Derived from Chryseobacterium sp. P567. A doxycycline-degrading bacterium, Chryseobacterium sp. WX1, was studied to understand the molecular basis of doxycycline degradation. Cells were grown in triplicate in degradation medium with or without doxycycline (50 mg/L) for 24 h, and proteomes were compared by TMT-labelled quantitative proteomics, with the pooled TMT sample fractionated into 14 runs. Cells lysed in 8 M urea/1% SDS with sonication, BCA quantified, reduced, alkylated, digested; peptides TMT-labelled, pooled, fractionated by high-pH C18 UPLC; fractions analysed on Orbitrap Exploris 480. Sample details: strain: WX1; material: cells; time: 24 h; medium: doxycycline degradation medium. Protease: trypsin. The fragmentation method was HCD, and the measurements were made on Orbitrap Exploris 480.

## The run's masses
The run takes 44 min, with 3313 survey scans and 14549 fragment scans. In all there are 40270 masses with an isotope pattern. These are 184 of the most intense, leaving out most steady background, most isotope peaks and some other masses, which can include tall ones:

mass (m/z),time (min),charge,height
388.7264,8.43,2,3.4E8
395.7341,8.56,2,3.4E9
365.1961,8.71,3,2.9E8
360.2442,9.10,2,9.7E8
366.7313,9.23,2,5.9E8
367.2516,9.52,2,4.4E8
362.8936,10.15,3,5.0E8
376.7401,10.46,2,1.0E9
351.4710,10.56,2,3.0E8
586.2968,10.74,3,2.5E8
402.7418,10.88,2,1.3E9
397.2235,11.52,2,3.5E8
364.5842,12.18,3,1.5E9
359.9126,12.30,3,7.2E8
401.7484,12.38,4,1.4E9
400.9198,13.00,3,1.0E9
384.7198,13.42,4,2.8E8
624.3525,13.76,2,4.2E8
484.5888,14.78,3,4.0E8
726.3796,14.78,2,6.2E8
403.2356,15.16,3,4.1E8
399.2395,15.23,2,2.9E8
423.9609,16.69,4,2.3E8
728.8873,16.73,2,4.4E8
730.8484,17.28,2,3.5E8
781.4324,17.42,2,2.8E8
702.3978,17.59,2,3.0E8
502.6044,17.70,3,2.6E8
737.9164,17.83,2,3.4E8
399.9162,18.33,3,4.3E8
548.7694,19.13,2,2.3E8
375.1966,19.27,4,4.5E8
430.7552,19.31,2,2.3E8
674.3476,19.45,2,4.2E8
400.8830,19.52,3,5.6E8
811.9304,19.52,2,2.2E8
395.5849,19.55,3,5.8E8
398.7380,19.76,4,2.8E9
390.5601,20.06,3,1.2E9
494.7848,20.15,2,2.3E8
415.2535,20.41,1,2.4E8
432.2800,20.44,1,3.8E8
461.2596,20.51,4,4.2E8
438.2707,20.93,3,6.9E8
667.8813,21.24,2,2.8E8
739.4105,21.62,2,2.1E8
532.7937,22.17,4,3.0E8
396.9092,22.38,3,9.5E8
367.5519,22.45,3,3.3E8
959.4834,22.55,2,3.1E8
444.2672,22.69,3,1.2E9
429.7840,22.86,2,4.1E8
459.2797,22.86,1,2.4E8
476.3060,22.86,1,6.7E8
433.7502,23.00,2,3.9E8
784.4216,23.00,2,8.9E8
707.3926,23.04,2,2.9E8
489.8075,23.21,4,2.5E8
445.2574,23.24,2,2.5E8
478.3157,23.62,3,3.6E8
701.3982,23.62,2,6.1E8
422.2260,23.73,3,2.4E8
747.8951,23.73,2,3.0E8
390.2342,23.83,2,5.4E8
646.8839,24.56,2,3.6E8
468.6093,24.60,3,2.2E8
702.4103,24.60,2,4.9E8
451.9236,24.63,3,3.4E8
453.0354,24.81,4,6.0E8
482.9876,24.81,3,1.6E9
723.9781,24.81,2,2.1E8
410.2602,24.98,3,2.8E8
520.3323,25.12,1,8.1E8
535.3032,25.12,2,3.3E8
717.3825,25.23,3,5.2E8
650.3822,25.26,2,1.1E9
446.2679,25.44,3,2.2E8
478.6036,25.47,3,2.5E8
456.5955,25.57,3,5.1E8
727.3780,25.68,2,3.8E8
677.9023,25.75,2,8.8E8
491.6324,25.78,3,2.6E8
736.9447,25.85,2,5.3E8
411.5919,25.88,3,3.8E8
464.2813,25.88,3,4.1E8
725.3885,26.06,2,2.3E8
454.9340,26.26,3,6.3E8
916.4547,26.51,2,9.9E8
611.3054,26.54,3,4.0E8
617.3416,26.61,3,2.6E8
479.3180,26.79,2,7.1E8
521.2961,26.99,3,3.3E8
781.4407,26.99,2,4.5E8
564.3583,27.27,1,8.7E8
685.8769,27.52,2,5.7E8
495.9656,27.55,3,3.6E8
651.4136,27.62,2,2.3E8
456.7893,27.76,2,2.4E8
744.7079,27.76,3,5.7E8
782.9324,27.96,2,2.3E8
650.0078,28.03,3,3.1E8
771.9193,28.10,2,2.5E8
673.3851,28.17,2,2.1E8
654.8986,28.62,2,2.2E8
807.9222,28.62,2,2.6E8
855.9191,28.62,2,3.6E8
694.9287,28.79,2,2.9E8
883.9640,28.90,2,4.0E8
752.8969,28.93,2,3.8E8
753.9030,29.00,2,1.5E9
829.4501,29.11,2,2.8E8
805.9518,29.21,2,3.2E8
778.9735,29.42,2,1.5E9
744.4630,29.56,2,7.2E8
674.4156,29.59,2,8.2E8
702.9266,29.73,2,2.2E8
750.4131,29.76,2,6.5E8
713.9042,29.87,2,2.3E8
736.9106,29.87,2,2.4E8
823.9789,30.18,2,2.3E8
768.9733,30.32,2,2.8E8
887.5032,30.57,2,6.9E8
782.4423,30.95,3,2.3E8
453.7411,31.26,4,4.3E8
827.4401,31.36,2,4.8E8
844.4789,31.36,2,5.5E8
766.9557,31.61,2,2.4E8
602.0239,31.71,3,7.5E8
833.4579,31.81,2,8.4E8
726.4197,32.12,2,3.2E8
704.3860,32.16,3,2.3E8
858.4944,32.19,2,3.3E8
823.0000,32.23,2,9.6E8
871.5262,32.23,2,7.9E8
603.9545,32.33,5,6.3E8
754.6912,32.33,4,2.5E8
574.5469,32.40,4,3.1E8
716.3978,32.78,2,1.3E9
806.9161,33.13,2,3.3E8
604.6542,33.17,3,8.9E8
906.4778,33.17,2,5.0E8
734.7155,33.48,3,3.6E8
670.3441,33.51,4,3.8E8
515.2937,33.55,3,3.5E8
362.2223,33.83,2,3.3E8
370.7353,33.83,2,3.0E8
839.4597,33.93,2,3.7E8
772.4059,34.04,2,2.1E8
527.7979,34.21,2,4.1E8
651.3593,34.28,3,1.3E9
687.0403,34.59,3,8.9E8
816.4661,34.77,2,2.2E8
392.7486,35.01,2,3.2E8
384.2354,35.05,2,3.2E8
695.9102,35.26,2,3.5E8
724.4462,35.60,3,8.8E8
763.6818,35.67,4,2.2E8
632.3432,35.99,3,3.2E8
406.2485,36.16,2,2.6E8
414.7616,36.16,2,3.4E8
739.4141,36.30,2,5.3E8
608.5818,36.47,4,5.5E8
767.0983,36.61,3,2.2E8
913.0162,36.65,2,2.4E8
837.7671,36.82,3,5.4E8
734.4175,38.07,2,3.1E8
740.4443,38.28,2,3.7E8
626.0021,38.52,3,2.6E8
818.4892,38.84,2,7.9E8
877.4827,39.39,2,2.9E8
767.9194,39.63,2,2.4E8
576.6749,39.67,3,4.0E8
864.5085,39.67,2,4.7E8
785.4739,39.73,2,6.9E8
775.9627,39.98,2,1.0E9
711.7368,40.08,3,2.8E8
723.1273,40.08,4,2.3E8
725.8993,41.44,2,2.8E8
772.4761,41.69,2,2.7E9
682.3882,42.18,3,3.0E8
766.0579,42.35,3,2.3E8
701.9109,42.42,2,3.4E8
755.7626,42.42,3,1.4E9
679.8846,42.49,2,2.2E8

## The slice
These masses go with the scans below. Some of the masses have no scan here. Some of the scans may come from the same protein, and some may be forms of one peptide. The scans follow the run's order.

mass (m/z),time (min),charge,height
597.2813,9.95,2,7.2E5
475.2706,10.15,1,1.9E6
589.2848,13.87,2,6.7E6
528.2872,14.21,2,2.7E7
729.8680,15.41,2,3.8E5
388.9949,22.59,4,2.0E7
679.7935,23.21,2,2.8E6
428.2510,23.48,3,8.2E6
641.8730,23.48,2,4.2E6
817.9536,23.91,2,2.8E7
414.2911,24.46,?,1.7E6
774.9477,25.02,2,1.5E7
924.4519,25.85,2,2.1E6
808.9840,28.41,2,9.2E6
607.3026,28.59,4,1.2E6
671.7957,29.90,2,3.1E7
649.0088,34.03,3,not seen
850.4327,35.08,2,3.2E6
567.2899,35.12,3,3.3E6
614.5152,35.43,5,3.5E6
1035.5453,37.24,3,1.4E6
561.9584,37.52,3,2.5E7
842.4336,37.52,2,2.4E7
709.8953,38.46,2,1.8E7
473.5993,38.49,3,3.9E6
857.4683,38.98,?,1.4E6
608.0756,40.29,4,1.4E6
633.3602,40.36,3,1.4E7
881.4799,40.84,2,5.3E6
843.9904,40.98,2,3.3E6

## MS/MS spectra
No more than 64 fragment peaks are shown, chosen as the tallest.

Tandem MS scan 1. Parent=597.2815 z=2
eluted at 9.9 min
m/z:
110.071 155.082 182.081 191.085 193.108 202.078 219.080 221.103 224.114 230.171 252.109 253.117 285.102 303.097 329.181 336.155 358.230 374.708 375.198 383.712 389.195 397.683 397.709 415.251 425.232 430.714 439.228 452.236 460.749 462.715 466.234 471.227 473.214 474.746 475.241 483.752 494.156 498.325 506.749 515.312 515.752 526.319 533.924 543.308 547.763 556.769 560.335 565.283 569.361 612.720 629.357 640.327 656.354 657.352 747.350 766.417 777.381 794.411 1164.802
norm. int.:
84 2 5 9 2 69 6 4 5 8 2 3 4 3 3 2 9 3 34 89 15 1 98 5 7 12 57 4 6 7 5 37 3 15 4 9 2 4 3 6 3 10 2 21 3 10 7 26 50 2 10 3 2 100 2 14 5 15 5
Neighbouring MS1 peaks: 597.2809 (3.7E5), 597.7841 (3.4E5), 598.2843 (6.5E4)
Suggested sequence: [TMT6plex]-QGQNHM[Oxidation]AY - near certain
Source protein: 4Fe-4S dicluster domain-containing protein (EU348_18225, A0A411DRM4, Chryseobacterium indologenes)
Labelled peaks: 110.071 is Imm-H; 182.081 is y1; 191.085 is internal M[Oxidation]A-CO; 219.080 is internal M[Oxidation]A; 224.114 is internal NH-CO; 230.171 is intact tag; 252.109 is internal NH; 253.117 is y2; 285.102 is internal HM[Oxidation]; 336.155 is y3-CH4SO; 358.230 is b1; 389.195 is b5-NH3++; 397.709 is b5++; 415.251 is b2; 462.715 is b6-NH3++; 471.227 is b6++; 473.214 is y4-CH4SO; 506.749 is b7++; 515.312 is a3; 543.308 is b3; 565.283 is p-CH4SO++; 629.357 is a4; 640.327 is b4-NH3; 657.352 is b4; 766.417 is a5; 777.381 is b5-NH3; 794.411 is b5

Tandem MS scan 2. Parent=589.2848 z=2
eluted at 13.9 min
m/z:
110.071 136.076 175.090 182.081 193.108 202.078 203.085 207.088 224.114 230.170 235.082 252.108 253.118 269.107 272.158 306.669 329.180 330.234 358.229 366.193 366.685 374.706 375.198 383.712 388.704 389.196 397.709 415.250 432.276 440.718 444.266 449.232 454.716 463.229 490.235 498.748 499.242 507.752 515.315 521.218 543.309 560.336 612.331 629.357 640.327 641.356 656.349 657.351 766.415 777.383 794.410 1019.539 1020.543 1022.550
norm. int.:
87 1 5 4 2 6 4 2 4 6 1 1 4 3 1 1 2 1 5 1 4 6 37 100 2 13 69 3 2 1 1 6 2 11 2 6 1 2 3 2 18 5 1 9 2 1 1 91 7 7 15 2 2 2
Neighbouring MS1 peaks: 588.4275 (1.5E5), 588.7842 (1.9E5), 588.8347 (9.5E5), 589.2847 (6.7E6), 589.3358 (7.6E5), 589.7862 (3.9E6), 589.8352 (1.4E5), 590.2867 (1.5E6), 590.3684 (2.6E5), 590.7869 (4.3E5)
Compared with scan 1, this peptide measures about 15.99 Da lighter. Shared peaks include scan 1's b1, b2, b3, b4, b5, b5++, y1 and y2. Shifted by that mass, divided by the ion's charge: that scan's b6++ to 463.229, b7++ to 498.748.
Suggested sequence: [TMT6plex]-QGQNHMAY - near certain
Source protein: 4Fe-4S dicluster domain-containing protein (EU348_18225, A0A411DRM4, Chryseobacterium indologenes)
Labelled peaks: 110.071 is Imm-H; 136.076 is Imm-Y; 175.090 is internal MA-CO; 182.081 is y1; 203.085 is internal MA; 224.114 is internal NH-CO; 230.170 is intact tag; 252.108 is internal NH; 253.118 is y2; 269.107 is internal HM; 330.234 is a1; 358.229 is b1; 388.704 is b5-H2O++; 389.196 is b5-NH3++; 397.709 is b5++; 415.250 is b2; 454.716 is b6-NH3++; 463.229 is b6++; 490.235 is b7-NH3++; 498.748 is b7++; 515.315 is a3; 521.218 is y4; 543.309 is b3; 629.357 is a4; 640.327 is b4-NH3; 657.351 is b4; 766.415 is a5; 777.383 is b5-NH3; 794.410 is b5

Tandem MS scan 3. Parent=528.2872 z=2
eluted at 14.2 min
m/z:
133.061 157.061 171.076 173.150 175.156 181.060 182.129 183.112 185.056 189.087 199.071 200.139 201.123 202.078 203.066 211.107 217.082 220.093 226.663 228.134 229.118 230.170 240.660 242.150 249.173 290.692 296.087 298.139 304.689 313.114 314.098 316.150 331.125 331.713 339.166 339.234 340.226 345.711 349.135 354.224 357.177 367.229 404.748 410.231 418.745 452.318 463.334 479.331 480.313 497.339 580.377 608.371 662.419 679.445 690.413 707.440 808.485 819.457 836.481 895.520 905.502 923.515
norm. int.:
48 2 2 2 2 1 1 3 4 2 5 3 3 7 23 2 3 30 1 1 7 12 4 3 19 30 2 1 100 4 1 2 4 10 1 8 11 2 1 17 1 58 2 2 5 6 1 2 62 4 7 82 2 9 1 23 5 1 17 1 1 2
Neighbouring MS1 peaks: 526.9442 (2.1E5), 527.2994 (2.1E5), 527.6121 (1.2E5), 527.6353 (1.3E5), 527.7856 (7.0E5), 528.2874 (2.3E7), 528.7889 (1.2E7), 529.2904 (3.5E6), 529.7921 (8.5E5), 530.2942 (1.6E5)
Suggested sequence: [TMT6plex]-HIQVESN - near certain
Source protein: 4Fe-4S dicluster domain-containing protein (EU348_18225, A0A411DRM4, Chryseobacterium indologenes)
Labelled peaks: 133.061 is y1; 189.087 is internal ES-CO; 199.071 is internal ES-H2O; 200.139 is internal QV-CO; 201.123 is internal VE-CO; 203.066 is y2-NH3; 211.107 is internal VE-H2O; 217.082 is internal ES; 220.093 is y2; 228.134 is internal QV; 229.118 is internal VE; 230.170 is intact tag; 242.150 is internal IQ; 298.139 is internal VES-H2O; 316.150 is internal VES; 331.125 is y3-H2O; 339.166 is internal QVE-H2O; 339.234 is a1; 345.711 is b4-NH3++; 349.135 is y3; 354.224 is b4++; 357.177 is internal QVE; 367.229 is b1; 410.231 is b5-NH3++; 418.745 is b5++; 452.318 is a2; 480.313 is b2; 580.377 is a3; 608.371 is b3; 679.445 is a4; 690.413 is b4-NH3; 707.440 is b4; 808.485 is a5; 819.457 is b5-NH3; 836.481 is b5; 895.520 is a6; 905.502 is b6-H2O; 923.515 is b6

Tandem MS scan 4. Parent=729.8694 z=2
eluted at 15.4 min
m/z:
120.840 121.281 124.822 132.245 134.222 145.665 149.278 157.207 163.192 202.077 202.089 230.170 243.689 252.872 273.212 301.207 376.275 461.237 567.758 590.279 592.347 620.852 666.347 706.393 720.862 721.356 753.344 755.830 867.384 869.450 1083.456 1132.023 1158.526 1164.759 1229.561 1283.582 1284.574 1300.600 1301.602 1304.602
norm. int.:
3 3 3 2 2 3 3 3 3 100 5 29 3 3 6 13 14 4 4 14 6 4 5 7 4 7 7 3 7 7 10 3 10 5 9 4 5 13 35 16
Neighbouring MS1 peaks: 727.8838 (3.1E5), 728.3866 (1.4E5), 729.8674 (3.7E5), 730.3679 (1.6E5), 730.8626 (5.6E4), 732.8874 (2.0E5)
Suggested sequence: [TMT6plex]-AC[Carbamidomethyl]EYNSEK[TMT6plex] - near certain
Source protein: mannose-1-phosphate guanylyltransferase (EU348_18925, A0A411DU89, Chryseobacterium indologenes)
Labelled peaks: 230.170 is intact tag; 273.212 is a1; 301.207 is b1; 376.275 is y1; 461.237 is b2; 590.279 is b3; 592.347 is y3; 706.393 is y4; 720.862 is p-H2O++; 721.356 is p-NH3++; 753.344 is b4; 867.384 is b5; 869.450 is y5; 1083.456 is b7; 1158.526 is y7

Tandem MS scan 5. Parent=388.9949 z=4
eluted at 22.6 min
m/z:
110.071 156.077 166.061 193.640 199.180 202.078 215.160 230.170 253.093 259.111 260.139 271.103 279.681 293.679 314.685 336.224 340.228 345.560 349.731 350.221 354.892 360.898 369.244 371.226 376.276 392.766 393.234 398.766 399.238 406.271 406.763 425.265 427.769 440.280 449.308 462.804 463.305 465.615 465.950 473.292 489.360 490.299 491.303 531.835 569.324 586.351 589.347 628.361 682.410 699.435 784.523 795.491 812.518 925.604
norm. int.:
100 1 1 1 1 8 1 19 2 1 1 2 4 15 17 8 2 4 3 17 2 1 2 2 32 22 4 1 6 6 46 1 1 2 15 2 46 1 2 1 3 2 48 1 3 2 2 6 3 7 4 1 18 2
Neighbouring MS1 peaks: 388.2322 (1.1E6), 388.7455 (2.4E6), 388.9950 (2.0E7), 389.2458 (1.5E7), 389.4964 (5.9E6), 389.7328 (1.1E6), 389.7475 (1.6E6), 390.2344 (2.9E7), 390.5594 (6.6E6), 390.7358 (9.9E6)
Suggested sequence: [TMT6plex]-RAELLLHDK[TMT6plex] - near certain
Source protein: Alpha-glucan family phosphorylase (glgP, A0A411DPW3, Chryseobacterium indologenes)
Labelled peaks: 110.071 is Imm-H; 193.640 is b1++; 230.170 is intact tag; 253.093 is internal HD; 293.679 is b3++; 314.685 is y3++; 350.221 is b4++; 354.892 is b7+++; 371.226 is y4++; 376.276 is y1; 393.234 is b8+++; 406.763 is b5++; 427.769 is y5++; 440.280 is b2-NH3; 463.305 is b6++; 473.292 is y2-H2O; 491.303 is y2; 531.835 is b7++; 569.324 is b3-NH3; 586.351 is b3; 589.347 is b8++; 628.361 is y3; 682.410 is b4-NH3; 699.435 is b4; 784.523 is a5; 795.491 is b5-NH3; 812.518 is b5; 925.604 is b6

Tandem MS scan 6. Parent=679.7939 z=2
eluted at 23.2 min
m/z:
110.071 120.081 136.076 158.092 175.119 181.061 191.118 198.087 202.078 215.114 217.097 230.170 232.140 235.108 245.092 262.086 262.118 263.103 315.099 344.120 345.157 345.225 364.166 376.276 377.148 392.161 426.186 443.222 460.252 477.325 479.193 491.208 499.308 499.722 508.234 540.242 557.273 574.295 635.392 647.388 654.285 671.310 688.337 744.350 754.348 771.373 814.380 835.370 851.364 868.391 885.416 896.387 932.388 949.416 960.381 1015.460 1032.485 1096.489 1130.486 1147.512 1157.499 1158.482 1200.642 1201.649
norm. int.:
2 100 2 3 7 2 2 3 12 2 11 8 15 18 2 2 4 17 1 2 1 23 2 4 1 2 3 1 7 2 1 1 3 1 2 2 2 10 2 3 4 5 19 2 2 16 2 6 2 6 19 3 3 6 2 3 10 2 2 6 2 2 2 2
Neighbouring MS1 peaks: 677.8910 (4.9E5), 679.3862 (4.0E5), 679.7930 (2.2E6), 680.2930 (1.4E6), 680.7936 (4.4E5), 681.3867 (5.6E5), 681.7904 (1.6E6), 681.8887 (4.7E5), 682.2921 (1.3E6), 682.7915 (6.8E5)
Suggested sequence: FDFNM[Oxidation]NNDLGR - near certain
Source protein: 4Fe-4S dicluster domain-containing protein (EU348_18225, A0A411DRM4, Chryseobacterium indologenes)
Labelled peaks: 120.081 is Imm-F; 158.092 is y1-NH3; 175.119 is y1; 215.114 is y2-NH3; 232.140 is y2; 235.108 is a2; 245.092 is b2-H2O; 262.086 is internal NM[Oxidation]; 262.118 is internal FN; 263.103 is b2; 344.120 is internal NND; 345.225 is y3; 377.148 is internal DFN; 392.161 is b3-H2O; 443.222 is y4-NH3; 460.252 is y4; 557.273 is y5-NH3; 574.295 is y5; 671.310 is y6-NH3; 688.337 is y6; 771.373 is y7-CH4SO; 835.370 is y7; 885.416 is y8-CH4SO; 932.388 is y8-NH3; 949.416 is y8; 1032.485 is y9-CH4SO; 1096.489 is y9; 1147.512 is y10-CH4SO

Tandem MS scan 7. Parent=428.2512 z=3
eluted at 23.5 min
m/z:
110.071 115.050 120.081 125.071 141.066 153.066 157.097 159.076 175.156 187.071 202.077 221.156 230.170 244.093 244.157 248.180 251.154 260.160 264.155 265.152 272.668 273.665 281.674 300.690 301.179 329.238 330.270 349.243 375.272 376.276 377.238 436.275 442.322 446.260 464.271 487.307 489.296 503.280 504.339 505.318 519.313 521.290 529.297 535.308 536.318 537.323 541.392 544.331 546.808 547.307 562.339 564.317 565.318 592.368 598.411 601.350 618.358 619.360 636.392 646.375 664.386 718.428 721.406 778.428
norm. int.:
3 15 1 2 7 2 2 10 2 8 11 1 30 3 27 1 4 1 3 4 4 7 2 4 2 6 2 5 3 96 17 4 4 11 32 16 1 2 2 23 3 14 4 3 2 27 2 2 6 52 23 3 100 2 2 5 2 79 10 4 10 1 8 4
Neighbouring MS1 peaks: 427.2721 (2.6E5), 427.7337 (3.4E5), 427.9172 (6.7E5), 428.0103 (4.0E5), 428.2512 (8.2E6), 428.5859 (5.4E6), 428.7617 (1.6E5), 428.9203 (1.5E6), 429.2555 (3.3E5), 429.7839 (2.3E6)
Suggested sequence: [TMT6plex]-FSTVGGEK[TMT6plex] - near certain
Source protein: Catalase (EU348_13065, A0A411DP06, Chryseobacterium indologenes)
Labelled peaks: 115.050 is internal GG; 120.081 is Imm-F; 157.097 is internal VG; 159.076 is internal GE-CO; 187.071 is internal GE; 230.170 is intact tag; 244.093 is internal GGE; 244.157 is y2-H2O++; 272.668 is y3-H2O++; 281.674 is y3++; 301.179 is y4-H2O++; 349.243 is a1; 376.276 is y1; 377.238 is b1; 436.275 is a2; 446.260 is b2-H2O; 464.271 is b2; 487.307 is y2-H2O; 505.318 is y2; 537.323 is a3; 544.331 is y3-H2O; 547.307 is b3-H2O; 562.339 is y3; 565.318 is b3; 601.350 is y4-H2O; 619.360 is y4; 636.392 is a4; 646.375 is b4-H2O; 664.386 is b4; 718.428 is y5; 721.406 is b5; 778.428 is b6

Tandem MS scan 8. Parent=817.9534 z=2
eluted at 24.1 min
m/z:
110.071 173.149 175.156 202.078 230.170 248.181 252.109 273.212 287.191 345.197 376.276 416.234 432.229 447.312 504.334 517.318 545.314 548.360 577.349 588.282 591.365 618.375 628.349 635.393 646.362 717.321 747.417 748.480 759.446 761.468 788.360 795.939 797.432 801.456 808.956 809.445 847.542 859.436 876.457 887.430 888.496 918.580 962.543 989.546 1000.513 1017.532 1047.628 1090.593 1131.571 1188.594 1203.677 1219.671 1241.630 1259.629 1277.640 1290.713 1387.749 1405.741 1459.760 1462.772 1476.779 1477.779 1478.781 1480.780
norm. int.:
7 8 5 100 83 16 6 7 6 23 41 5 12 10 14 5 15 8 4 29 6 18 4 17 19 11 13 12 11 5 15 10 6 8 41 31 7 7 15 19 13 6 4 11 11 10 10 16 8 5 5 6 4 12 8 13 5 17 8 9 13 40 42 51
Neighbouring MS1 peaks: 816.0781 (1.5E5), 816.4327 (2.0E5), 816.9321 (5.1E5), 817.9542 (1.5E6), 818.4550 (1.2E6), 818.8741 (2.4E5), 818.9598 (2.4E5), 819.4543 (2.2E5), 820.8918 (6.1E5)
Suggested sequence: [TMT6plex]-DSLTIEENQK[TMT6plex] - near certain
Source protein: Nitroreductase (EU348_05305, A0A411DJU4, Chryseobacterium indologenes)
Labelled peaks: 230.170 is intact tag; 345.197 is b1; 376.276 is y1; 432.229 is b2; 504.334 is y2; 517.318 is a3; 545.314 is b3; 618.375 is y3; 628.349 is b4-H2O; 646.362 is b4; 747.417 is y4; 759.446 is b5; 808.956 is p-H2O++; 809.445 is p-NH3++; 859.436 is y5-NH3; 876.457 is y5; 888.496 is b6; 989.546 is y6; 1017.532 is b7; 1090.593 is y7; 1131.571 is b8; 1203.677 is y8; 1241.630 is b9-H2O; 1259.629 is b9; 1290.713 is y9

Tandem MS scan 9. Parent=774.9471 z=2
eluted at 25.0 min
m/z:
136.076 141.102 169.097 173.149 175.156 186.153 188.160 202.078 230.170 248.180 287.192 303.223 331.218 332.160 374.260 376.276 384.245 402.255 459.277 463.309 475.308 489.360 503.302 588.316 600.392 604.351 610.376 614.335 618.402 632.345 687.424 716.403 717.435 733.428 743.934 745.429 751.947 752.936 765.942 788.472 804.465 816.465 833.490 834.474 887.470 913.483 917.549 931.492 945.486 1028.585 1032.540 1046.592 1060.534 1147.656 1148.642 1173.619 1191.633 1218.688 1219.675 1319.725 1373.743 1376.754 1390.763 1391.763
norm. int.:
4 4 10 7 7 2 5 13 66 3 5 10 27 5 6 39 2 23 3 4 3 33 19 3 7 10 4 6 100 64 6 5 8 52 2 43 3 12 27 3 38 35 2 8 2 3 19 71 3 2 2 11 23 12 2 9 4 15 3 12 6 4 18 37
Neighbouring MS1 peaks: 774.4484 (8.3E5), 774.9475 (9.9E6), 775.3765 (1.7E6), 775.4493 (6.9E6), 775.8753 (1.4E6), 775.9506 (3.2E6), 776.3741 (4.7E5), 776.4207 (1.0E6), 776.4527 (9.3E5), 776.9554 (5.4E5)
Suggested sequence: [TMT6plex]-TATEIAN[Deamidated]ELK[TMT6plex] - near certain
Source protein: 4Fe-4S dicluster domain-containing protein (EU348_18225, A0A411DRM4, Chryseobacterium indologenes)
Labelled peaks: 230.170 is intact tag; 303.223 is a1; 331.218 is b1; 374.260 is a2; 376.276 is y1; 384.245 is b2-H2O; 402.255 is b2; 459.277 is y6++; 475.308 is a3; 489.360 is y2; 503.302 is b3; 600.392 is y3-H2O; 604.351 is a4; 614.335 is b4-H2O; 618.402 is y3; 632.345 is b4; 716.403 is y4-NH3; 717.435 is a5; 733.428 is y4; 745.429 is b5; 765.942 is p-H2O++; 788.472 is a6; 804.465 is y5; 816.465 is b6; 913.483 is b7-H2O; 917.549 is y6; 931.492 is b7; 1028.585 is y7-H2O; 1032.540 is a8; 1046.592 is y7; 1060.534 is b8; 1173.619 is b9; 1218.688 is y9

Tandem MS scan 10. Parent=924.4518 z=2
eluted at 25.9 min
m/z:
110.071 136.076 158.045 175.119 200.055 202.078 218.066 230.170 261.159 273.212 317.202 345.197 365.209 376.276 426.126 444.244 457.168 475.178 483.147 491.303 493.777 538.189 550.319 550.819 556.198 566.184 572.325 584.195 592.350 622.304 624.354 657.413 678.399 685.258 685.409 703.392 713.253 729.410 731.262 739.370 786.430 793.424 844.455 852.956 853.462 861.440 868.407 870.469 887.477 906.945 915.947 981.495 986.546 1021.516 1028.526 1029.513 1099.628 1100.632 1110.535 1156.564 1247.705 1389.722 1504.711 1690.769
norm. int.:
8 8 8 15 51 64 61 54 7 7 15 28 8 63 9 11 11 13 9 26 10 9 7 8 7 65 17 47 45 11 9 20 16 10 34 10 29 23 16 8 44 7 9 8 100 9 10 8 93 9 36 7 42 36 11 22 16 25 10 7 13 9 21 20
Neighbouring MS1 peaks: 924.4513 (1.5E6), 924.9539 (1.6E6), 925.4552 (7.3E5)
Suggested sequence: [TMT6plex]-DYNASSLETSYAAAR - likely
Source protein: 4Fe-4S dicluster domain-containing protein (EU348_18225, A0A411DRM4, Chryseobacterium indologenes), if the peptide is right
Labelled peaks: 136.076 is Imm-Y; 175.119 is y1; 230.170 is intact tag; 317.202 is a1; 345.197 is b1; 622.304 is b3; 739.370 is y7; 868.407 is y8; 915.947 is p-NH3++; 981.495 is y9

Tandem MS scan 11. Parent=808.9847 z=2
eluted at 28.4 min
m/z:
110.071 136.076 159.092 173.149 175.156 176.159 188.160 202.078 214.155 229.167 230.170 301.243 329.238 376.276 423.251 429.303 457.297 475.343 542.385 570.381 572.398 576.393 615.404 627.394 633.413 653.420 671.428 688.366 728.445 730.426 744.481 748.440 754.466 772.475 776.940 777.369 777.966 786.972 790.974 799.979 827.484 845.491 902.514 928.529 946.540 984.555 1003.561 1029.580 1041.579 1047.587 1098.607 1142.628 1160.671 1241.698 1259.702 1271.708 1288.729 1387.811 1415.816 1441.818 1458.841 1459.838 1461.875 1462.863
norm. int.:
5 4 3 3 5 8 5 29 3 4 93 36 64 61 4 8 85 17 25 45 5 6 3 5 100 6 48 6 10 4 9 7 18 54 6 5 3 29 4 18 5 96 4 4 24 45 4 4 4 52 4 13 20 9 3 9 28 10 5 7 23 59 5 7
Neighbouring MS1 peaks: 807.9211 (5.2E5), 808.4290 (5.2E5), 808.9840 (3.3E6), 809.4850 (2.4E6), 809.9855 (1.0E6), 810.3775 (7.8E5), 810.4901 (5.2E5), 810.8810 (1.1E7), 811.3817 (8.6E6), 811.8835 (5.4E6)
Suggested sequence: [TMT6plex]-VQITTPDGTVK[TMT6plex] - near certain
Source protein: RagB/SusD family nutrient uptake outer membrane protein (EG352_16800, A0AAD1DWK8, Chryseobacterium indologenes)
Labelled peaks: 230.170 is intact tag; 301.243 is a1; 329.238 is b1; 376.276 is y1; 423.251 is y6++; 429.303 is a2; 457.297 is b2; 475.343 is y2; 542.385 is a3; 570.381 is b3; 576.393 is y3; 615.404 is y4-H2O; 633.413 is y4; 653.420 is b4-H2O; 671.428 is b4; 730.426 is y5-H2O; 744.481 is a5; 748.440 is y5; 754.466 is b5-H2O; 772.475 is b5; 799.979 is p-H2O++; 827.484 is y6-H2O; 845.491 is y6; 928.529 is y7-H2O; 946.540 is y7; 984.555 is b7; 1029.580 is y8-H2O; 1041.579 is b8; 1047.587 is y8; 1142.628 is b9; 1160.671 is y9; 1241.698 is b10; 1271.708 is y10-NH3; 1288.729 is y10

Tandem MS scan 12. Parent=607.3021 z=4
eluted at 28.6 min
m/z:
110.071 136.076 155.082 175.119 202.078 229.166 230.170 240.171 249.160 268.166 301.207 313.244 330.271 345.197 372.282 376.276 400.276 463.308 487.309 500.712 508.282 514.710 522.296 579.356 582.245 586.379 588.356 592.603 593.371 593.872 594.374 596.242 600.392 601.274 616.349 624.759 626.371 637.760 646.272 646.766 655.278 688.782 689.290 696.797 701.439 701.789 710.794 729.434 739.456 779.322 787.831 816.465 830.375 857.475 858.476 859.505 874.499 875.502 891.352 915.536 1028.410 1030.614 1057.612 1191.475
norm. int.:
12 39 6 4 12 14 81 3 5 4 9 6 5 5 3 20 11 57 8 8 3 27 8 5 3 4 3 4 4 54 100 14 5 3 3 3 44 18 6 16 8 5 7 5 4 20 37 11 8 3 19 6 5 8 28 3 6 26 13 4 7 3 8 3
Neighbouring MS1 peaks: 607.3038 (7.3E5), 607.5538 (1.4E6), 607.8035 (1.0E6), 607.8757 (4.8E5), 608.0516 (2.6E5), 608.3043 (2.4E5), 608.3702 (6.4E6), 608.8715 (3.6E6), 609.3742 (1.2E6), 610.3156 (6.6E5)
Suggested sequence: [TMT6plex]-N[Deamidated]DNDSDHYTQPGLLYSK[TMT6plex] - very likely
Source protein: Catalase (EU348_13065, A0A411DP06, Chryseobacterium indologenes)
Labelled peaks: 110.071 is Imm-H; 136.076 is Imm-Y; 155.082 is internal PG; 230.170 is intact tag; 268.166 is internal PGL; 345.197 is b1; 376.276 is y1; 463.308 is y2; 514.710 is b7++; 596.242 is b8++; 626.371 is y3; 637.760 is b9-H2O++; 646.766 is b9++; 689.290 is b4; 701.789 is b10-H2O++; 710.794 is b10++; 739.456 is y4; 779.322 is b12-NH3++; 787.831 is b12++; 891.352 is b6; 1028.410 is b7; 1191.475 is b8

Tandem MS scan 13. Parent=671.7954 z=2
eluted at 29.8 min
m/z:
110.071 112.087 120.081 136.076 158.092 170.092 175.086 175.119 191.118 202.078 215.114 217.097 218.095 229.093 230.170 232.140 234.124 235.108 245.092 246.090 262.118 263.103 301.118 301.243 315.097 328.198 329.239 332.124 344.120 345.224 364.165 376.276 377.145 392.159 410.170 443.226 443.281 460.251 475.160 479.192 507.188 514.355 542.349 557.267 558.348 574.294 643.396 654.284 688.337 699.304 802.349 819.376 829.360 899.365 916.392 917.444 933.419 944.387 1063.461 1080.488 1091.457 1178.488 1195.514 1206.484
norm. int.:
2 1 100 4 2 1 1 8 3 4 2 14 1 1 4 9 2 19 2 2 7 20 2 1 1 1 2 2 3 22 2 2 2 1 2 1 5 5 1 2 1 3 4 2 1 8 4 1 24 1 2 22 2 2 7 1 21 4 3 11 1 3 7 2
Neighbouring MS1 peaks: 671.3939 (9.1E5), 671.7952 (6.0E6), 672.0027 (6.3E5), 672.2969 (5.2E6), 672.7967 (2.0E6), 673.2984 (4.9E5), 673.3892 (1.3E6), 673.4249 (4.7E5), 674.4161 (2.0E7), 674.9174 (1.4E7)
Compared with scan 6, this peptide measures about 16.00 Da lighter. The peaks in common include scan 6's b2, y1, y2, y3, y4, y5 and y6. Moved by the same mass: scan 6's y7 to 819.376, y8 to 933.419, y9 to 1080.488.
Suggested sequence: FDFNMNNDLGR - near certain
Source protein: 4Fe-4S dicluster domain-containing protein (EU348_18225, A0A411DRM4, Chryseobacterium indologenes)
Labelled peaks: 112.087 is Imm-R-NH3; 120.081 is Imm-F; 158.092 is y1-NH3; 175.119 is y1; 215.114 is y2-NH3; 218.095 is internal NM-CO; 229.093 is internal NN; 232.140 is y2; 234.124 is internal FN-CO; 235.108 is a2; 245.092 is b2-H2O; 246.090 is internal NM; 262.118 is internal FN; 263.103 is b2; 328.198 is y3-NH3; 344.120 is internal NND; 345.224 is y3; 377.145 is internal DFN; 392.159 is b3-H2O; 410.170 is b3; 443.226 is y4-NH3; 460.251 is y4; 475.160 is internal MNND; 507.188 is b4-NH3; 557.267 is y5-NH3; 574.294 is y5; 688.337 is y6; 802.349 is y7-NH3; 819.376 is y7; 916.392 is y8-NH3; 933.419 is y8; 1063.461 is y9-NH3; 1080.488 is y9; 1178.488 is y10-NH3; 1195.514 is y10

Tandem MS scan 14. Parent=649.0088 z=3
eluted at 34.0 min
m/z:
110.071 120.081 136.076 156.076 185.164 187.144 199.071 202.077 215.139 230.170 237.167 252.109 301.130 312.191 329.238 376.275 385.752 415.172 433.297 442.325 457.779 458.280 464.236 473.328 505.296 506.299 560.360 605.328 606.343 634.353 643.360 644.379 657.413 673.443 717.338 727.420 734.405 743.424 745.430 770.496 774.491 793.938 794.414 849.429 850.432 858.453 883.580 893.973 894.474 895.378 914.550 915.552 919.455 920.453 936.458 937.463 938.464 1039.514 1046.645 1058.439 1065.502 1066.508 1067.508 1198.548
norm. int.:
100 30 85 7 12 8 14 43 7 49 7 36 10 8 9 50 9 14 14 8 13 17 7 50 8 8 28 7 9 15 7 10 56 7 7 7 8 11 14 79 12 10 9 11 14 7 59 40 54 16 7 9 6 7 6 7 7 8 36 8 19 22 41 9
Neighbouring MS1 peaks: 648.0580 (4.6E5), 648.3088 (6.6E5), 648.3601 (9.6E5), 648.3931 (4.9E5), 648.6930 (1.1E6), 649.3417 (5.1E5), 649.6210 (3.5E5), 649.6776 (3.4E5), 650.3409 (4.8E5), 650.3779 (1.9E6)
Suggested sequence: [TMT6plex]-M[Oxidation]SW[Oxidation]DNYLTISPK[TMT6plex] - likely
Source protein: 4Fe-4S dicluster domain-containing protein (EU348_18225, A0A411DRM4, Chryseobacterium indologenes), if the peptide is right
Labelled peaks: 136.076 is Imm-Y; 230.170 is intact tag; 237.167 is y2++; 376.275 is y1; 464.236 is b2; 473.328 is y2; 560.360 is y3; 673.443 is y4; 717.338 is b4-CH4SO; 774.491 is y5; 895.378 is b5; 1058.439 is b6

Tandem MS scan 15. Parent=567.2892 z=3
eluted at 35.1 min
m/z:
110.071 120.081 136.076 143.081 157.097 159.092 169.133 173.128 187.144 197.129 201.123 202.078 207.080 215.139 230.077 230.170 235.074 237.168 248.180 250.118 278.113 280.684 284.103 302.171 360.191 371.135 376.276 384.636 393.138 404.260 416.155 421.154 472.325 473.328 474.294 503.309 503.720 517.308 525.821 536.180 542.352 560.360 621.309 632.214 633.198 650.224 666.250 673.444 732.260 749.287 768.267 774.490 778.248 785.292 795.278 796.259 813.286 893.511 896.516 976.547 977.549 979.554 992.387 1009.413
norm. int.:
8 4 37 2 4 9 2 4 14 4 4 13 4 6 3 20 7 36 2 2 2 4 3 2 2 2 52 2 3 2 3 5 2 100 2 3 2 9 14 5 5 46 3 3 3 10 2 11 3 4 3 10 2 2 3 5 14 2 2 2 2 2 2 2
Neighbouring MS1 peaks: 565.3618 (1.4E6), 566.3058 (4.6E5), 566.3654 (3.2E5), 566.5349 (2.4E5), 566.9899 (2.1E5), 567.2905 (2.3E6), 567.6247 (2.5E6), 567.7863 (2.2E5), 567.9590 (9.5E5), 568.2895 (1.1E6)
Suggested sequence: M[Oxidation]SWDNYLTISPK[TMT6plex] - very likely
Source protein: 4Fe-4S dicluster domain-containing protein (EU348_18225, A0A411DRM4, Chryseobacterium indologenes)
Labelled peaks: 136.076 is Imm-Y; 159.092 is Imm-W; 173.128 is internal IS-CO; 187.144 is internal LT-CO; 197.129 is internal LT-H2O; 201.123 is internal IS; 207.080 is a2; 215.139 is internal LT; 230.077 is internal DN; 230.170 is intact tag; 235.074 is b2; 237.168 is y2++; 250.118 is internal NY-CO; 278.113 is internal NY; 280.684 is y3++; 302.171 is internal TIS; 376.276 is y1; 393.138 is internal DNY; 416.155 is internal WDN; 421.154 is b3; 473.328 is y2; 517.308 is y7-NH3++; 525.821 is y7++; 536.180 is b4; 542.352 is y3-H2O; 560.360 is y3; 632.214 is b5-H2O; 633.198 is b5-NH3; 650.224 is b5; 673.444 is y4; 749.287 is b6-CH4SO; 774.490 is y5; 785.292 is a6; 795.278 is b6-H2O; 796.259 is b6-NH3; 813.286 is b6; 1009.413 is b8-H2O

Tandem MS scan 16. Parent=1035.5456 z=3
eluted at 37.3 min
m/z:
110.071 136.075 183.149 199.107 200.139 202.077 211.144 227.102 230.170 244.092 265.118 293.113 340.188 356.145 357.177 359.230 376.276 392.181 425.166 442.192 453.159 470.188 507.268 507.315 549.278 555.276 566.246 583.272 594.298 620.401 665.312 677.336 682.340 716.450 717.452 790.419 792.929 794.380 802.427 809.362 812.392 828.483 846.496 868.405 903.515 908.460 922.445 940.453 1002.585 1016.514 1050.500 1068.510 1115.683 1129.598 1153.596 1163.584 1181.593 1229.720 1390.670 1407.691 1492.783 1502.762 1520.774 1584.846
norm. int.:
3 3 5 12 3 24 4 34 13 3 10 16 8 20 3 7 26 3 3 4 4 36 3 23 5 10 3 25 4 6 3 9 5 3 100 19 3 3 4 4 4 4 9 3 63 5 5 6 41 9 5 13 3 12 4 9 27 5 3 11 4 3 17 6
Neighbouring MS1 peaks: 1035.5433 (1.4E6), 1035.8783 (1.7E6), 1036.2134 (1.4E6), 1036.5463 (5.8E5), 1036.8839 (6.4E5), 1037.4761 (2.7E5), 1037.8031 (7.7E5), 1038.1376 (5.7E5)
Suggested sequence: EYVPVSHQQLPEIPEENIVGEPLMK[TMT6plex] - near certain
Source protein: mannose-1-phosphate guanylyltransferase (EU348_18925, A0A411DU89, Chryseobacterium indologenes)
Labelled peaks: 110.071 is Imm-H; 136.075 is Imm-Y; 183.149 is internal LP-CO; 199.107 is internal PE-CO; 211.144 is internal LP; 227.102 is internal PE; 230.170 is intact tag; 244.092 is internal EN; 265.118 is a2; 293.113 is b2; 340.188 is internal LPE; 356.145 is internal PEE; 357.177 is internal ENI; 359.230 is y4++; 376.276 is y1; 392.181 is b3; 470.188 is internal PEEN; 507.268 is internal HQQL; 507.315 is y2; 549.278 is internal PVSHQ; 583.272 is internal PEENI; 620.401 is y3; 677.336 is internal PVSHQQ; 682.340 is internal PEENIV; 717.452 is y4; 792.929 is y12++; 794.380 is b7-H2O; 812.392 is b7; 828.483 is y5-H2O; 846.496 is y5; 903.515 is y6; 922.445 is b8-H2O; 940.453 is b8; 1002.585 is y7; 1050.500 is b9-H2O; 1068.510 is b9; 1153.596 is a10; 1163.584 is b10-H2O; 1181.593 is b10; 1229.720 is y9; 1390.670 is b12-NH3; 1407.691 is b12; 1492.783 is a13; 1502.762 is b13-H2O; 1520.774 is b13; 1584.846 is y12

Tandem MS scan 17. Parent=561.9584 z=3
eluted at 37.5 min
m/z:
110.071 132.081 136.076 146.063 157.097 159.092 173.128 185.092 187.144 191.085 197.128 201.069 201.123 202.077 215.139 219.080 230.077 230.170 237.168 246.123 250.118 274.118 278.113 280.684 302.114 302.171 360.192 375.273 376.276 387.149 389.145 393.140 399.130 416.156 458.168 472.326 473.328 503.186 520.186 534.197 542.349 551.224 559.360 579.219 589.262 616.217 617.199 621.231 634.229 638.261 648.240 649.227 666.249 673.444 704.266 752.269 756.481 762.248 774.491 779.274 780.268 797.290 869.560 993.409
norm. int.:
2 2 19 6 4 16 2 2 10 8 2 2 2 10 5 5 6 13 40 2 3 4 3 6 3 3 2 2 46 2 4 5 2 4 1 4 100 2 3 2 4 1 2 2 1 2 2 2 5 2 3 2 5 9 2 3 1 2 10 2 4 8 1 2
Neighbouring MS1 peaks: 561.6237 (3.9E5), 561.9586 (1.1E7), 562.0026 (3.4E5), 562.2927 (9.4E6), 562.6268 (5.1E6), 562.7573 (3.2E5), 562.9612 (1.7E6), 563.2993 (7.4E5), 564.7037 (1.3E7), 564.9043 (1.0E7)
Against scan 15, the neutral mass is about 15.99 Da lighter. Shared peaks include scan 15's y1, y2, y2++, y3++, y4 and y5. Moved by the same mass: scan 15's b2 to 219.080, b4 to 520.186, b5 to 634.229, b6 to 797.290.
Suggested sequence: MSWDNYLTISPK[TMT6plex] - near certain
Source protein: 4Fe-4S dicluster domain-containing protein (EU348_18225, A0A411DRM4, Chryseobacterium indologenes)
Labelled peaks: 136.076 is Imm-Y; 157.097 is internal SP-CO; 159.092 is Imm-W; 173.128 is internal IS-CO; 185.092 is internal SP; 187.144 is internal LT-CO; 191.085 is a2; 197.128 is internal LT-H2O; 201.069 is b2-H2O; 201.123 is internal IS; 215.139 is internal LT; 219.080 is b2; 230.077 is internal DN; 230.170 is intact tag; 237.168 is y2++; 246.123 is internal SW-CO; 250.118 is internal NY-CO; 274.118 is internal SW; 278.113 is internal NY; 280.684 is y3++; 302.114 is internal WD; 302.171 is internal TIS; 376.276 is y1; 387.149 is b3-H2O; 389.145 is internal SWD; 393.140 is internal DNY; 416.156 is internal WDN; 473.328 is y2; 503.186 is internal SWDN; 520.186 is b4; 542.349 is y3-H2O; 579.219 is internal WDNY; 616.217 is b5-H2O; 617.199 is b5-NH3; 634.229 is b5; 673.444 is y4; 756.481 is y5-H2O; 774.491 is y5; 779.274 is b6-H2O; 780.268 is b6-NH3; 797.290 is b6; 869.560 is y6-H2O; 993.409 is b8-H2O

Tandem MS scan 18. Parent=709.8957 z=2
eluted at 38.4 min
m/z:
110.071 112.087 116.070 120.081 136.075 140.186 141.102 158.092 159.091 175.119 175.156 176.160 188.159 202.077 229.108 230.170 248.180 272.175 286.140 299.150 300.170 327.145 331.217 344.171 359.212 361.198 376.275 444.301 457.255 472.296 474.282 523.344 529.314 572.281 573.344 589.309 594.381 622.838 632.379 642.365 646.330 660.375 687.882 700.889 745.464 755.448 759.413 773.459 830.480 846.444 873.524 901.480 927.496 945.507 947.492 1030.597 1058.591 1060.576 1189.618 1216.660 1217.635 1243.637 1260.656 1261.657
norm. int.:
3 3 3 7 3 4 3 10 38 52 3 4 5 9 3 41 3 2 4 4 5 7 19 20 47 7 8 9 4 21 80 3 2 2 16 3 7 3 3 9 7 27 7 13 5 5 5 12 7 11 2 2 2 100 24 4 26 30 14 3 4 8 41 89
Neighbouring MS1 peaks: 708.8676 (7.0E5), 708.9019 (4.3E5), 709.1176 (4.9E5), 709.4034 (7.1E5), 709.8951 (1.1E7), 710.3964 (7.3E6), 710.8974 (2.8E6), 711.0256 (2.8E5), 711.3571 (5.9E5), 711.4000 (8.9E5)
Suggested sequence: [TMT6plex]-EITSIGDLWR - near certain
Source protein: DUF4872 domain-containing protein (EG352_13320, A0AAD1DWV7, Chryseobacterium indologenes)
Labelled peaks: 112.087 is Imm-R-NH3; 158.092 is y1-NH3; 159.091 is Imm-W; 175.119 is y1; 230.170 is intact tag; 272.175 is internal LW-CO; 286.140 is internal IGD; 300.170 is internal LW; 331.217 is a1; 344.171 is y2-NH3; 359.212 is b1; 361.198 is y2; 444.301 is a2; 457.255 is y3-NH3; 472.296 is b2; 474.282 is y3; 572.281 is y4-NH3; 573.344 is b3; 589.309 is y4; 632.379 is a4; 642.365 is b4-H2O; 646.330 is y5; 660.375 is b4; 700.889 is p-H2O++; 745.464 is a5; 755.448 is b5-H2O; 759.413 is y6; 773.459 is b5; 830.480 is b6; 846.444 is y7; 927.496 is b7-H2O; 945.507 is b7; 947.492 is y8; 1030.597 is a8; 1058.591 is b8; 1060.576 is y9

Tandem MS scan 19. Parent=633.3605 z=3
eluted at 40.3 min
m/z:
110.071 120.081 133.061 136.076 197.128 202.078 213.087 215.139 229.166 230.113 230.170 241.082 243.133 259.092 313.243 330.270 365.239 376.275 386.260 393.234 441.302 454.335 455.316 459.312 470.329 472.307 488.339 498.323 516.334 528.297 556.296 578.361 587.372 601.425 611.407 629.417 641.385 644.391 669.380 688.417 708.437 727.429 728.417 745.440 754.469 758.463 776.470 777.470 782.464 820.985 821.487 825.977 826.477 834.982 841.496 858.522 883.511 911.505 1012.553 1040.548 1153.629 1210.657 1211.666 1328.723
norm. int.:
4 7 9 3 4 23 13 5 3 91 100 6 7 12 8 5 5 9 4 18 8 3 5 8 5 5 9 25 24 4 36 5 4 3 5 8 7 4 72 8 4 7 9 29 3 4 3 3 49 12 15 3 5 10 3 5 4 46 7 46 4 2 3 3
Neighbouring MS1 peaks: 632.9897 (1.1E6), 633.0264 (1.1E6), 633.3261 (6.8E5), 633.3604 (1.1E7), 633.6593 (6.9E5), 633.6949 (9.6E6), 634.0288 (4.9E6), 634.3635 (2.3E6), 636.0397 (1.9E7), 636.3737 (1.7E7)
Suggested sequence: [TMT6plex]-YYLLEEIGTK[TMT6plex]PN - near certain
Source protein: 4Fe-4S dicluster domain-containing protein (EU348_18225, A0A411DRM4, Chryseobacterium indologenes)
Labelled peaks: 133.061 is y1; 136.076 is Imm-Y; 213.087 is y2-NH3; 215.139 is internal LE-CO; 230.113 is y2; 230.170 is intact tag; 241.082 is internal EE-H2O; 243.133 is internal LE; 259.092 is internal EE; 365.239 is a1; 393.234 is b1; 441.302 is internal TK[TMT6plex]-H2O; 455.316 is internal K[TMT6plex]P; 459.312 is internal TK[TMT6plex]; 498.323 is internal GTK[TMT6plex]-H2O; 516.334 is internal GTK[TMT6plex]; 528.297 is a2; 556.296 is b2; 587.372 is y3; 629.417 is internal IGTK[TMT6plex]; 641.385 is a3; 669.380 is b3; 688.417 is y4; 727.429 is y5-H2O; 728.417 is y5-NH3; 745.440 is y5; 754.469 is a4; 782.464 is b4; 825.977 is b10-H2O++; 826.477 is b10-NH3++; 834.982 is b10++; 841.496 is y6-NH3; 858.522 is y6; 883.511 is b11++; 911.505 is b5; 1012.553 is a6; 1040.548 is b6; 1153.629 is b7; 1210.657 is b8; 1211.666 is b8 13C

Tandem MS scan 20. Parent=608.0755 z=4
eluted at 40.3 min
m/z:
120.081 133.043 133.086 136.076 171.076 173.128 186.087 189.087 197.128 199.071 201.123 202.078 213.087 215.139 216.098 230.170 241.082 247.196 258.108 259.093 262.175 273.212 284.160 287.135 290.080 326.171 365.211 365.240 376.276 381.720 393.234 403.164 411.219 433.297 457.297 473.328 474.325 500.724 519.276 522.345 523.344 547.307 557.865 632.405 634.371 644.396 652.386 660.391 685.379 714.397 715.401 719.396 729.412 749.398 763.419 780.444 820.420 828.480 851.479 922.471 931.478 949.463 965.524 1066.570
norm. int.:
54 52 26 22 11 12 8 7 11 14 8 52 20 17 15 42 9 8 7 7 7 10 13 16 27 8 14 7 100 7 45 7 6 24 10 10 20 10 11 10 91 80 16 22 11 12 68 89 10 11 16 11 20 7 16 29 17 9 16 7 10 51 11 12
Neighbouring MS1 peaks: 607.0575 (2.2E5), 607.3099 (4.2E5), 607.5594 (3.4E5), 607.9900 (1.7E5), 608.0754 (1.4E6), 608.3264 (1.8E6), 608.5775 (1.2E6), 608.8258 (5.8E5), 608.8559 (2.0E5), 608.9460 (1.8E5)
Suggested sequence: [TMT6plex]-YPGIC[Carbamidomethyl]EITSITNAQEFK[TMT6plex] - near certain
Source protein: Alpha-glucan family phosphorylase (glgP, A0A411DPW3, Chryseobacterium indologenes)
Labelled peaks: 120.081 is Imm-F; 133.043 is Imm-C(cam); 136.076 is Imm-Y; 171.076 is internal TS-H2O; 173.128 is internal SI-CO; 186.087 is internal NA; 189.087 is internal TS; 197.128 is internal IT-H2O; 201.123 is internal SI; 215.139 is internal IT; 216.098 is internal TN; 230.170 is intact tag; 258.108 is internal QE; 262.175 is y2++; 287.135 is internal TNA; 290.080 is internal C[Carbamidomethyl]E; 365.240 is a1; 376.276 is y1; 381.720 is y4-H2O++; 393.234 is b1; 403.164 is internal IC[Carbamidomethyl]E; 523.344 is y2; 547.307 is b3; 634.371 is y3-H2O; 652.386 is y3; 660.391 is b4; 763.419 is y4-NH3; 780.444 is y4; 820.420 is b5; 851.479 is y5; 949.463 is b6; 965.524 is y6; 1066.570 is y7

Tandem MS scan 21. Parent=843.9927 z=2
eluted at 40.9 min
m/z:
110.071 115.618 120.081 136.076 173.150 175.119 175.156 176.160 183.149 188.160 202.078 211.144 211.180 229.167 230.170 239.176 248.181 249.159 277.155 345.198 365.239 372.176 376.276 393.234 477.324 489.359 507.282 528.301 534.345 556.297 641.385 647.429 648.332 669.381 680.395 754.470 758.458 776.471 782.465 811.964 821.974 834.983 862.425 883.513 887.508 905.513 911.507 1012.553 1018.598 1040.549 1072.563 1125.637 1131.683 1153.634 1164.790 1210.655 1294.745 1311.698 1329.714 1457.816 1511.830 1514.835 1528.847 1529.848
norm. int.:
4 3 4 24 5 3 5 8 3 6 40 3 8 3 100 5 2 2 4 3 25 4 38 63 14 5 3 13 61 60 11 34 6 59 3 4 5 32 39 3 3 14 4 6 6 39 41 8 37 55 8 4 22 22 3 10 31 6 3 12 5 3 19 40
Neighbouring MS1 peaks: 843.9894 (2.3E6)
Compared with scan 19, this peptide measures about 211.09 Da lighter. The peaks in common include that scan's b1, b2, b3, b4, b5, b6, b7 and b8. Moved by the same mass: that scan's y3 to 376.276 (y1 here), y4 to 477.324 (y2 here), y5 to 534.345 (y3 here), y6 to 647.429 (y4 here).
Suggested sequence: [TMT6plex]-YYLLEEIGTK[TMT6plex] - near certain
Source protein: 4Fe-4S dicluster domain-containing protein (EU348_18225, A0A411DRM4, Chryseobacterium indologenes)
Labelled peaks: 136.076 is Imm-Y; 230.170 is intact tag; 249.159 is internal YL-CO; 277.155 is internal YL; 365.239 is a1; 372.176 is internal LEE; 376.276 is y1; 393.234 is b1; 477.324 is y2; 528.301 is a2; 534.345 is y3; 556.297 is b2; 641.385 is a3; 647.429 is y4; 669.381 is b3; 754.470 is a4; 758.458 is y5-H2O; 776.471 is y5; 782.465 is b4; 834.983 is p-H2O++; 883.513 is a5; 887.508 is y6-H2O; 905.513 is y6; 911.507 is b5; 1012.553 is a6; 1018.598 is y7; 1040.549 is b6; 1125.637 is a7; 1131.683 is y8; 1153.634 is b7; 1210.655 is b8; 1294.745 is y9; 1311.698 is b9

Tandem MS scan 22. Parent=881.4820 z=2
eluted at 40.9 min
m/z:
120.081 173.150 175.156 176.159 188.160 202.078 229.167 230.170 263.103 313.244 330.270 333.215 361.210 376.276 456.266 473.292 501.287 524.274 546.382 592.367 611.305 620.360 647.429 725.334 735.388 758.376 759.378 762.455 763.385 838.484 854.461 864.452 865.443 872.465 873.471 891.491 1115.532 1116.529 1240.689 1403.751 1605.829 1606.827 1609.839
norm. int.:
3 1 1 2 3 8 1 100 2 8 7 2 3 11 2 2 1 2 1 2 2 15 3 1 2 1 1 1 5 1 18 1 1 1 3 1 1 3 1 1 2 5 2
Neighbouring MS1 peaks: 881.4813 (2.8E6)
Suggested sequence: [TMT6plex]-MYSFLEDTGIK[TMT6plex] - near certain
Source protein: Alpha-glucan family phosphorylase (glgP, A0A411DPW3, Chryseobacterium indologenes)
Labelled peaks: 120.081 is Imm-F; 230.170 is intact tag; 333.215 is a1; 361.210 is b1; 376.276 is y1; 524.274 is b2; 546.382 is y3; 611.305 is b3; 647.429 is y4; 758.376 is b4; 762.455 is y5; 872.465 is p-H2O++; 891.491 is y6; 1115.532 is b7

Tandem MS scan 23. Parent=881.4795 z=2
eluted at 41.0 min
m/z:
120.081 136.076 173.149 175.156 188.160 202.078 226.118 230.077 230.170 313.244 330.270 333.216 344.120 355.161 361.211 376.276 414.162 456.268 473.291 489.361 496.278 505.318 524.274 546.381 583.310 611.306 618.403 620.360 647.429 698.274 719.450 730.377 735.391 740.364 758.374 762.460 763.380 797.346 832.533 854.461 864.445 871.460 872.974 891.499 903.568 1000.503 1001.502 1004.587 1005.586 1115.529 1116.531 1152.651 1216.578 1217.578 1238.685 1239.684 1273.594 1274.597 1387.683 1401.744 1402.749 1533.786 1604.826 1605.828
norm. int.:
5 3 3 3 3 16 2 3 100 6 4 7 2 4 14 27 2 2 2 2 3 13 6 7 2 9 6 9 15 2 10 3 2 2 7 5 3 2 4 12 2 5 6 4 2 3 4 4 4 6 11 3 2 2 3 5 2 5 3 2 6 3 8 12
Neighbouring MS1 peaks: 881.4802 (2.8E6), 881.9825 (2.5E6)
The same precursor as scan 22 and at about the same time. Shared peaks include scan 22's b3, b4, b7, y1, y3, y4, y5 and y6.
Suggested sequence: [TMT6plex]-MYSFLEDTGIK[TMT6plex] - near certain
Source protein: Alpha-glucan family phosphorylase (glgP, A0A411DPW3, Chryseobacterium indologenes)
Labelled peaks: 120.081 is Imm-F; 136.076 is Imm-Y; 230.170 is intact tag; 333.216 is a1; 361.211 is b1; 376.276 is y1; 489.361 is y2; 496.278 is a2; 524.274 is b2; 546.381 is y3; 583.310 is a3; 611.306 is b3; 647.429 is y4; 730.377 is a4; 740.364 is b4-H2O; 758.374 is b4; 762.460 is y5; 871.460 is b5; 872.974 is p-NH3++; 891.499 is y6; 1000.503 is b6; 1004.587 is y7; 1005.586 is y7 13C; 1115.529 is b7; 1216.578 is b8; 1217.578 is b8 13C; 1238.685 is y9; 1273.594 is b9; 1401.744 is y10

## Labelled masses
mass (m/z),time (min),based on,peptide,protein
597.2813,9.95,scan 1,[TMT6plex]-QGQNHM[Oxidation]AY,4Fe-4S dicluster domain-containing protein (A0A411DRM4)
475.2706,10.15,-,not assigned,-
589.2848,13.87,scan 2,[TMT6plex]-QGQNHMAY,4Fe-4S dicluster domain-containing protein (A0A411DRM4)
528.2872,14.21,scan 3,[TMT6plex]-HIQVESN,4Fe-4S dicluster domain-containing protein (A0A411DRM4)
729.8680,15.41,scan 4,[TMT6plex]-AC[Carbamidomethyl]EYNSEK[TMT6plex],mannose-1-phosphate guanylyltransferase (A0A411DU89)
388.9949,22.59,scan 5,[TMT6plex]-RAELLLHDK[TMT6plex],glgP
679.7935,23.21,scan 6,FDFNM[Oxidation]NNDLGR,4Fe-4S dicluster domain-containing protein (A0A411DRM4)
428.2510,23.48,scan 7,[TMT6plex]-FSTVGGEK[TMT6plex],Catalase (A0A411DP06)
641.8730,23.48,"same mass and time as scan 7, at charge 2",[TMT6plex]-FSTVGGEK[TMT6plex],Catalase (A0A411DP06)
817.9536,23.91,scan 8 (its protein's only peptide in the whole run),[TMT6plex]-DSLTIEENQK[TMT6plex],Nitroreductase (A0A411DJU4) (rests on one peptide)
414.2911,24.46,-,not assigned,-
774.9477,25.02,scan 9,[TMT6plex]-TATEIAN[Deamidated]ELK[TMT6plex],4Fe-4S dicluster domain-containing protein (A0A411DRM4)
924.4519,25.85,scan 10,[TMT6plex]-DYNASSLETSYAAAR (uncertain),"4Fe-4S dicluster domain-containing protein (A0A411DRM4), if the peptide is right"
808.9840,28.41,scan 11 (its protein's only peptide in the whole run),[TMT6plex]-VQITTPDGTVK[TMT6plex],RagB/SusD family nutrient uptake outer membrane protein (A0AAD1DWK8) (rests on one peptide)
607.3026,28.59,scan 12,[TMT6plex]-N[Deamidated]DNDSDHYTQPGLLYSK[TMT6plex],Catalase (A0A411DP06)
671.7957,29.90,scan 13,FDFNMNNDLGR,4Fe-4S dicluster domain-containing protein (A0A411DRM4)
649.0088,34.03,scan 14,[TMT6plex]-M[Oxidation]SW[Oxidation]DNYLTISPK[TMT6plex] (uncertain),"4Fe-4S dicluster domain-containing protein (A0A411DRM4), if the peptide is right"
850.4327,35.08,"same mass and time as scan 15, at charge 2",M[Oxidation]SWDNYLTISPK[TMT6plex],4Fe-4S dicluster domain-containing protein (A0A411DRM4)
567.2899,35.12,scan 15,M[Oxidation]SWDNYLTISPK[TMT6plex],4Fe-4S dicluster domain-containing protein (A0A411DRM4)
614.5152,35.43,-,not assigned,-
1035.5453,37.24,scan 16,EYVPVSHQQLPEIPEENIVGEPLMK[TMT6plex],mannose-1-phosphate guanylyltransferase (A0A411DU89)
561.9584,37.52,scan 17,MSWDNYLTISPK[TMT6plex],4Fe-4S dicluster domain-containing protein (A0A411DRM4)
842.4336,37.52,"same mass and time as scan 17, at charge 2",MSWDNYLTISPK[TMT6plex],4Fe-4S dicluster domain-containing protein (A0A411DRM4)
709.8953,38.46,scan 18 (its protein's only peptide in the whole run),[TMT6plex]-EITSIGDLWR,DUF4872 domain-containing protein (A0AAD1DWV7) (rests on one peptide)
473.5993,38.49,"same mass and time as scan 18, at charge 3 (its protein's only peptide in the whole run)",[TMT6plex]-EITSIGDLWR,DUF4872 domain-containing protein (A0AAD1DWV7) (rests on one peptide)
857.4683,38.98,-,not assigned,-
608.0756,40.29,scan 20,[TMT6plex]-YPGIC[Carbamidomethyl]EITSITNAQEFK[TMT6plex],glgP
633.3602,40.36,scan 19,[TMT6plex]-YYLLEEIGTK[TMT6plex]PN,4Fe-4S dicluster domain-containing protein (A0A411DRM4)
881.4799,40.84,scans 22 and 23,[TMT6plex]-MYSFLEDTGIK[TMT6plex],glgP
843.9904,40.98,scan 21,[TMT6plex]-YYLLEEIGTK[TMT6plex],4Fe-4S dicluster domain-containing protein (A0A411DRM4)

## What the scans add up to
- Scans 1, 2, 3, 6, 9, 13, 15, 17, 19 and 21: 7 peptides of 4Fe-4S dicluster domain-containing protein (EU348_18225, A0A411DRM4, Chryseobacterium indologenes). These scans cover residues 277-283, 322-331, 578-589, 869-876, 907-917 and 996-1007 of its 1020 residues. Scans 10 and 14 may belong here too.
- Scans 4 and 16: 2 peptides of mannose-1-phosphate guanylyltransferase (EU348_18925, A0A411DU89, Chryseobacterium indologenes). These scans cover residues 55-79 and 215-222 of its 350 residues.
- Scans 5, 20, 22 and 23: 3 peptides of Alpha-glucan family phosphorylase (glgP, A0A411DPW3, Chryseobacterium indologenes). These scans cover residues 88-98, 284-300 and 360-368 of its 554 residues.
- Scans 7 and 12: 2 peptides of Catalase (EU348_13065, A0A411DP06, Chryseobacterium indologenes). These scans cover residues 92-99 and 414-430 of its 495 residues.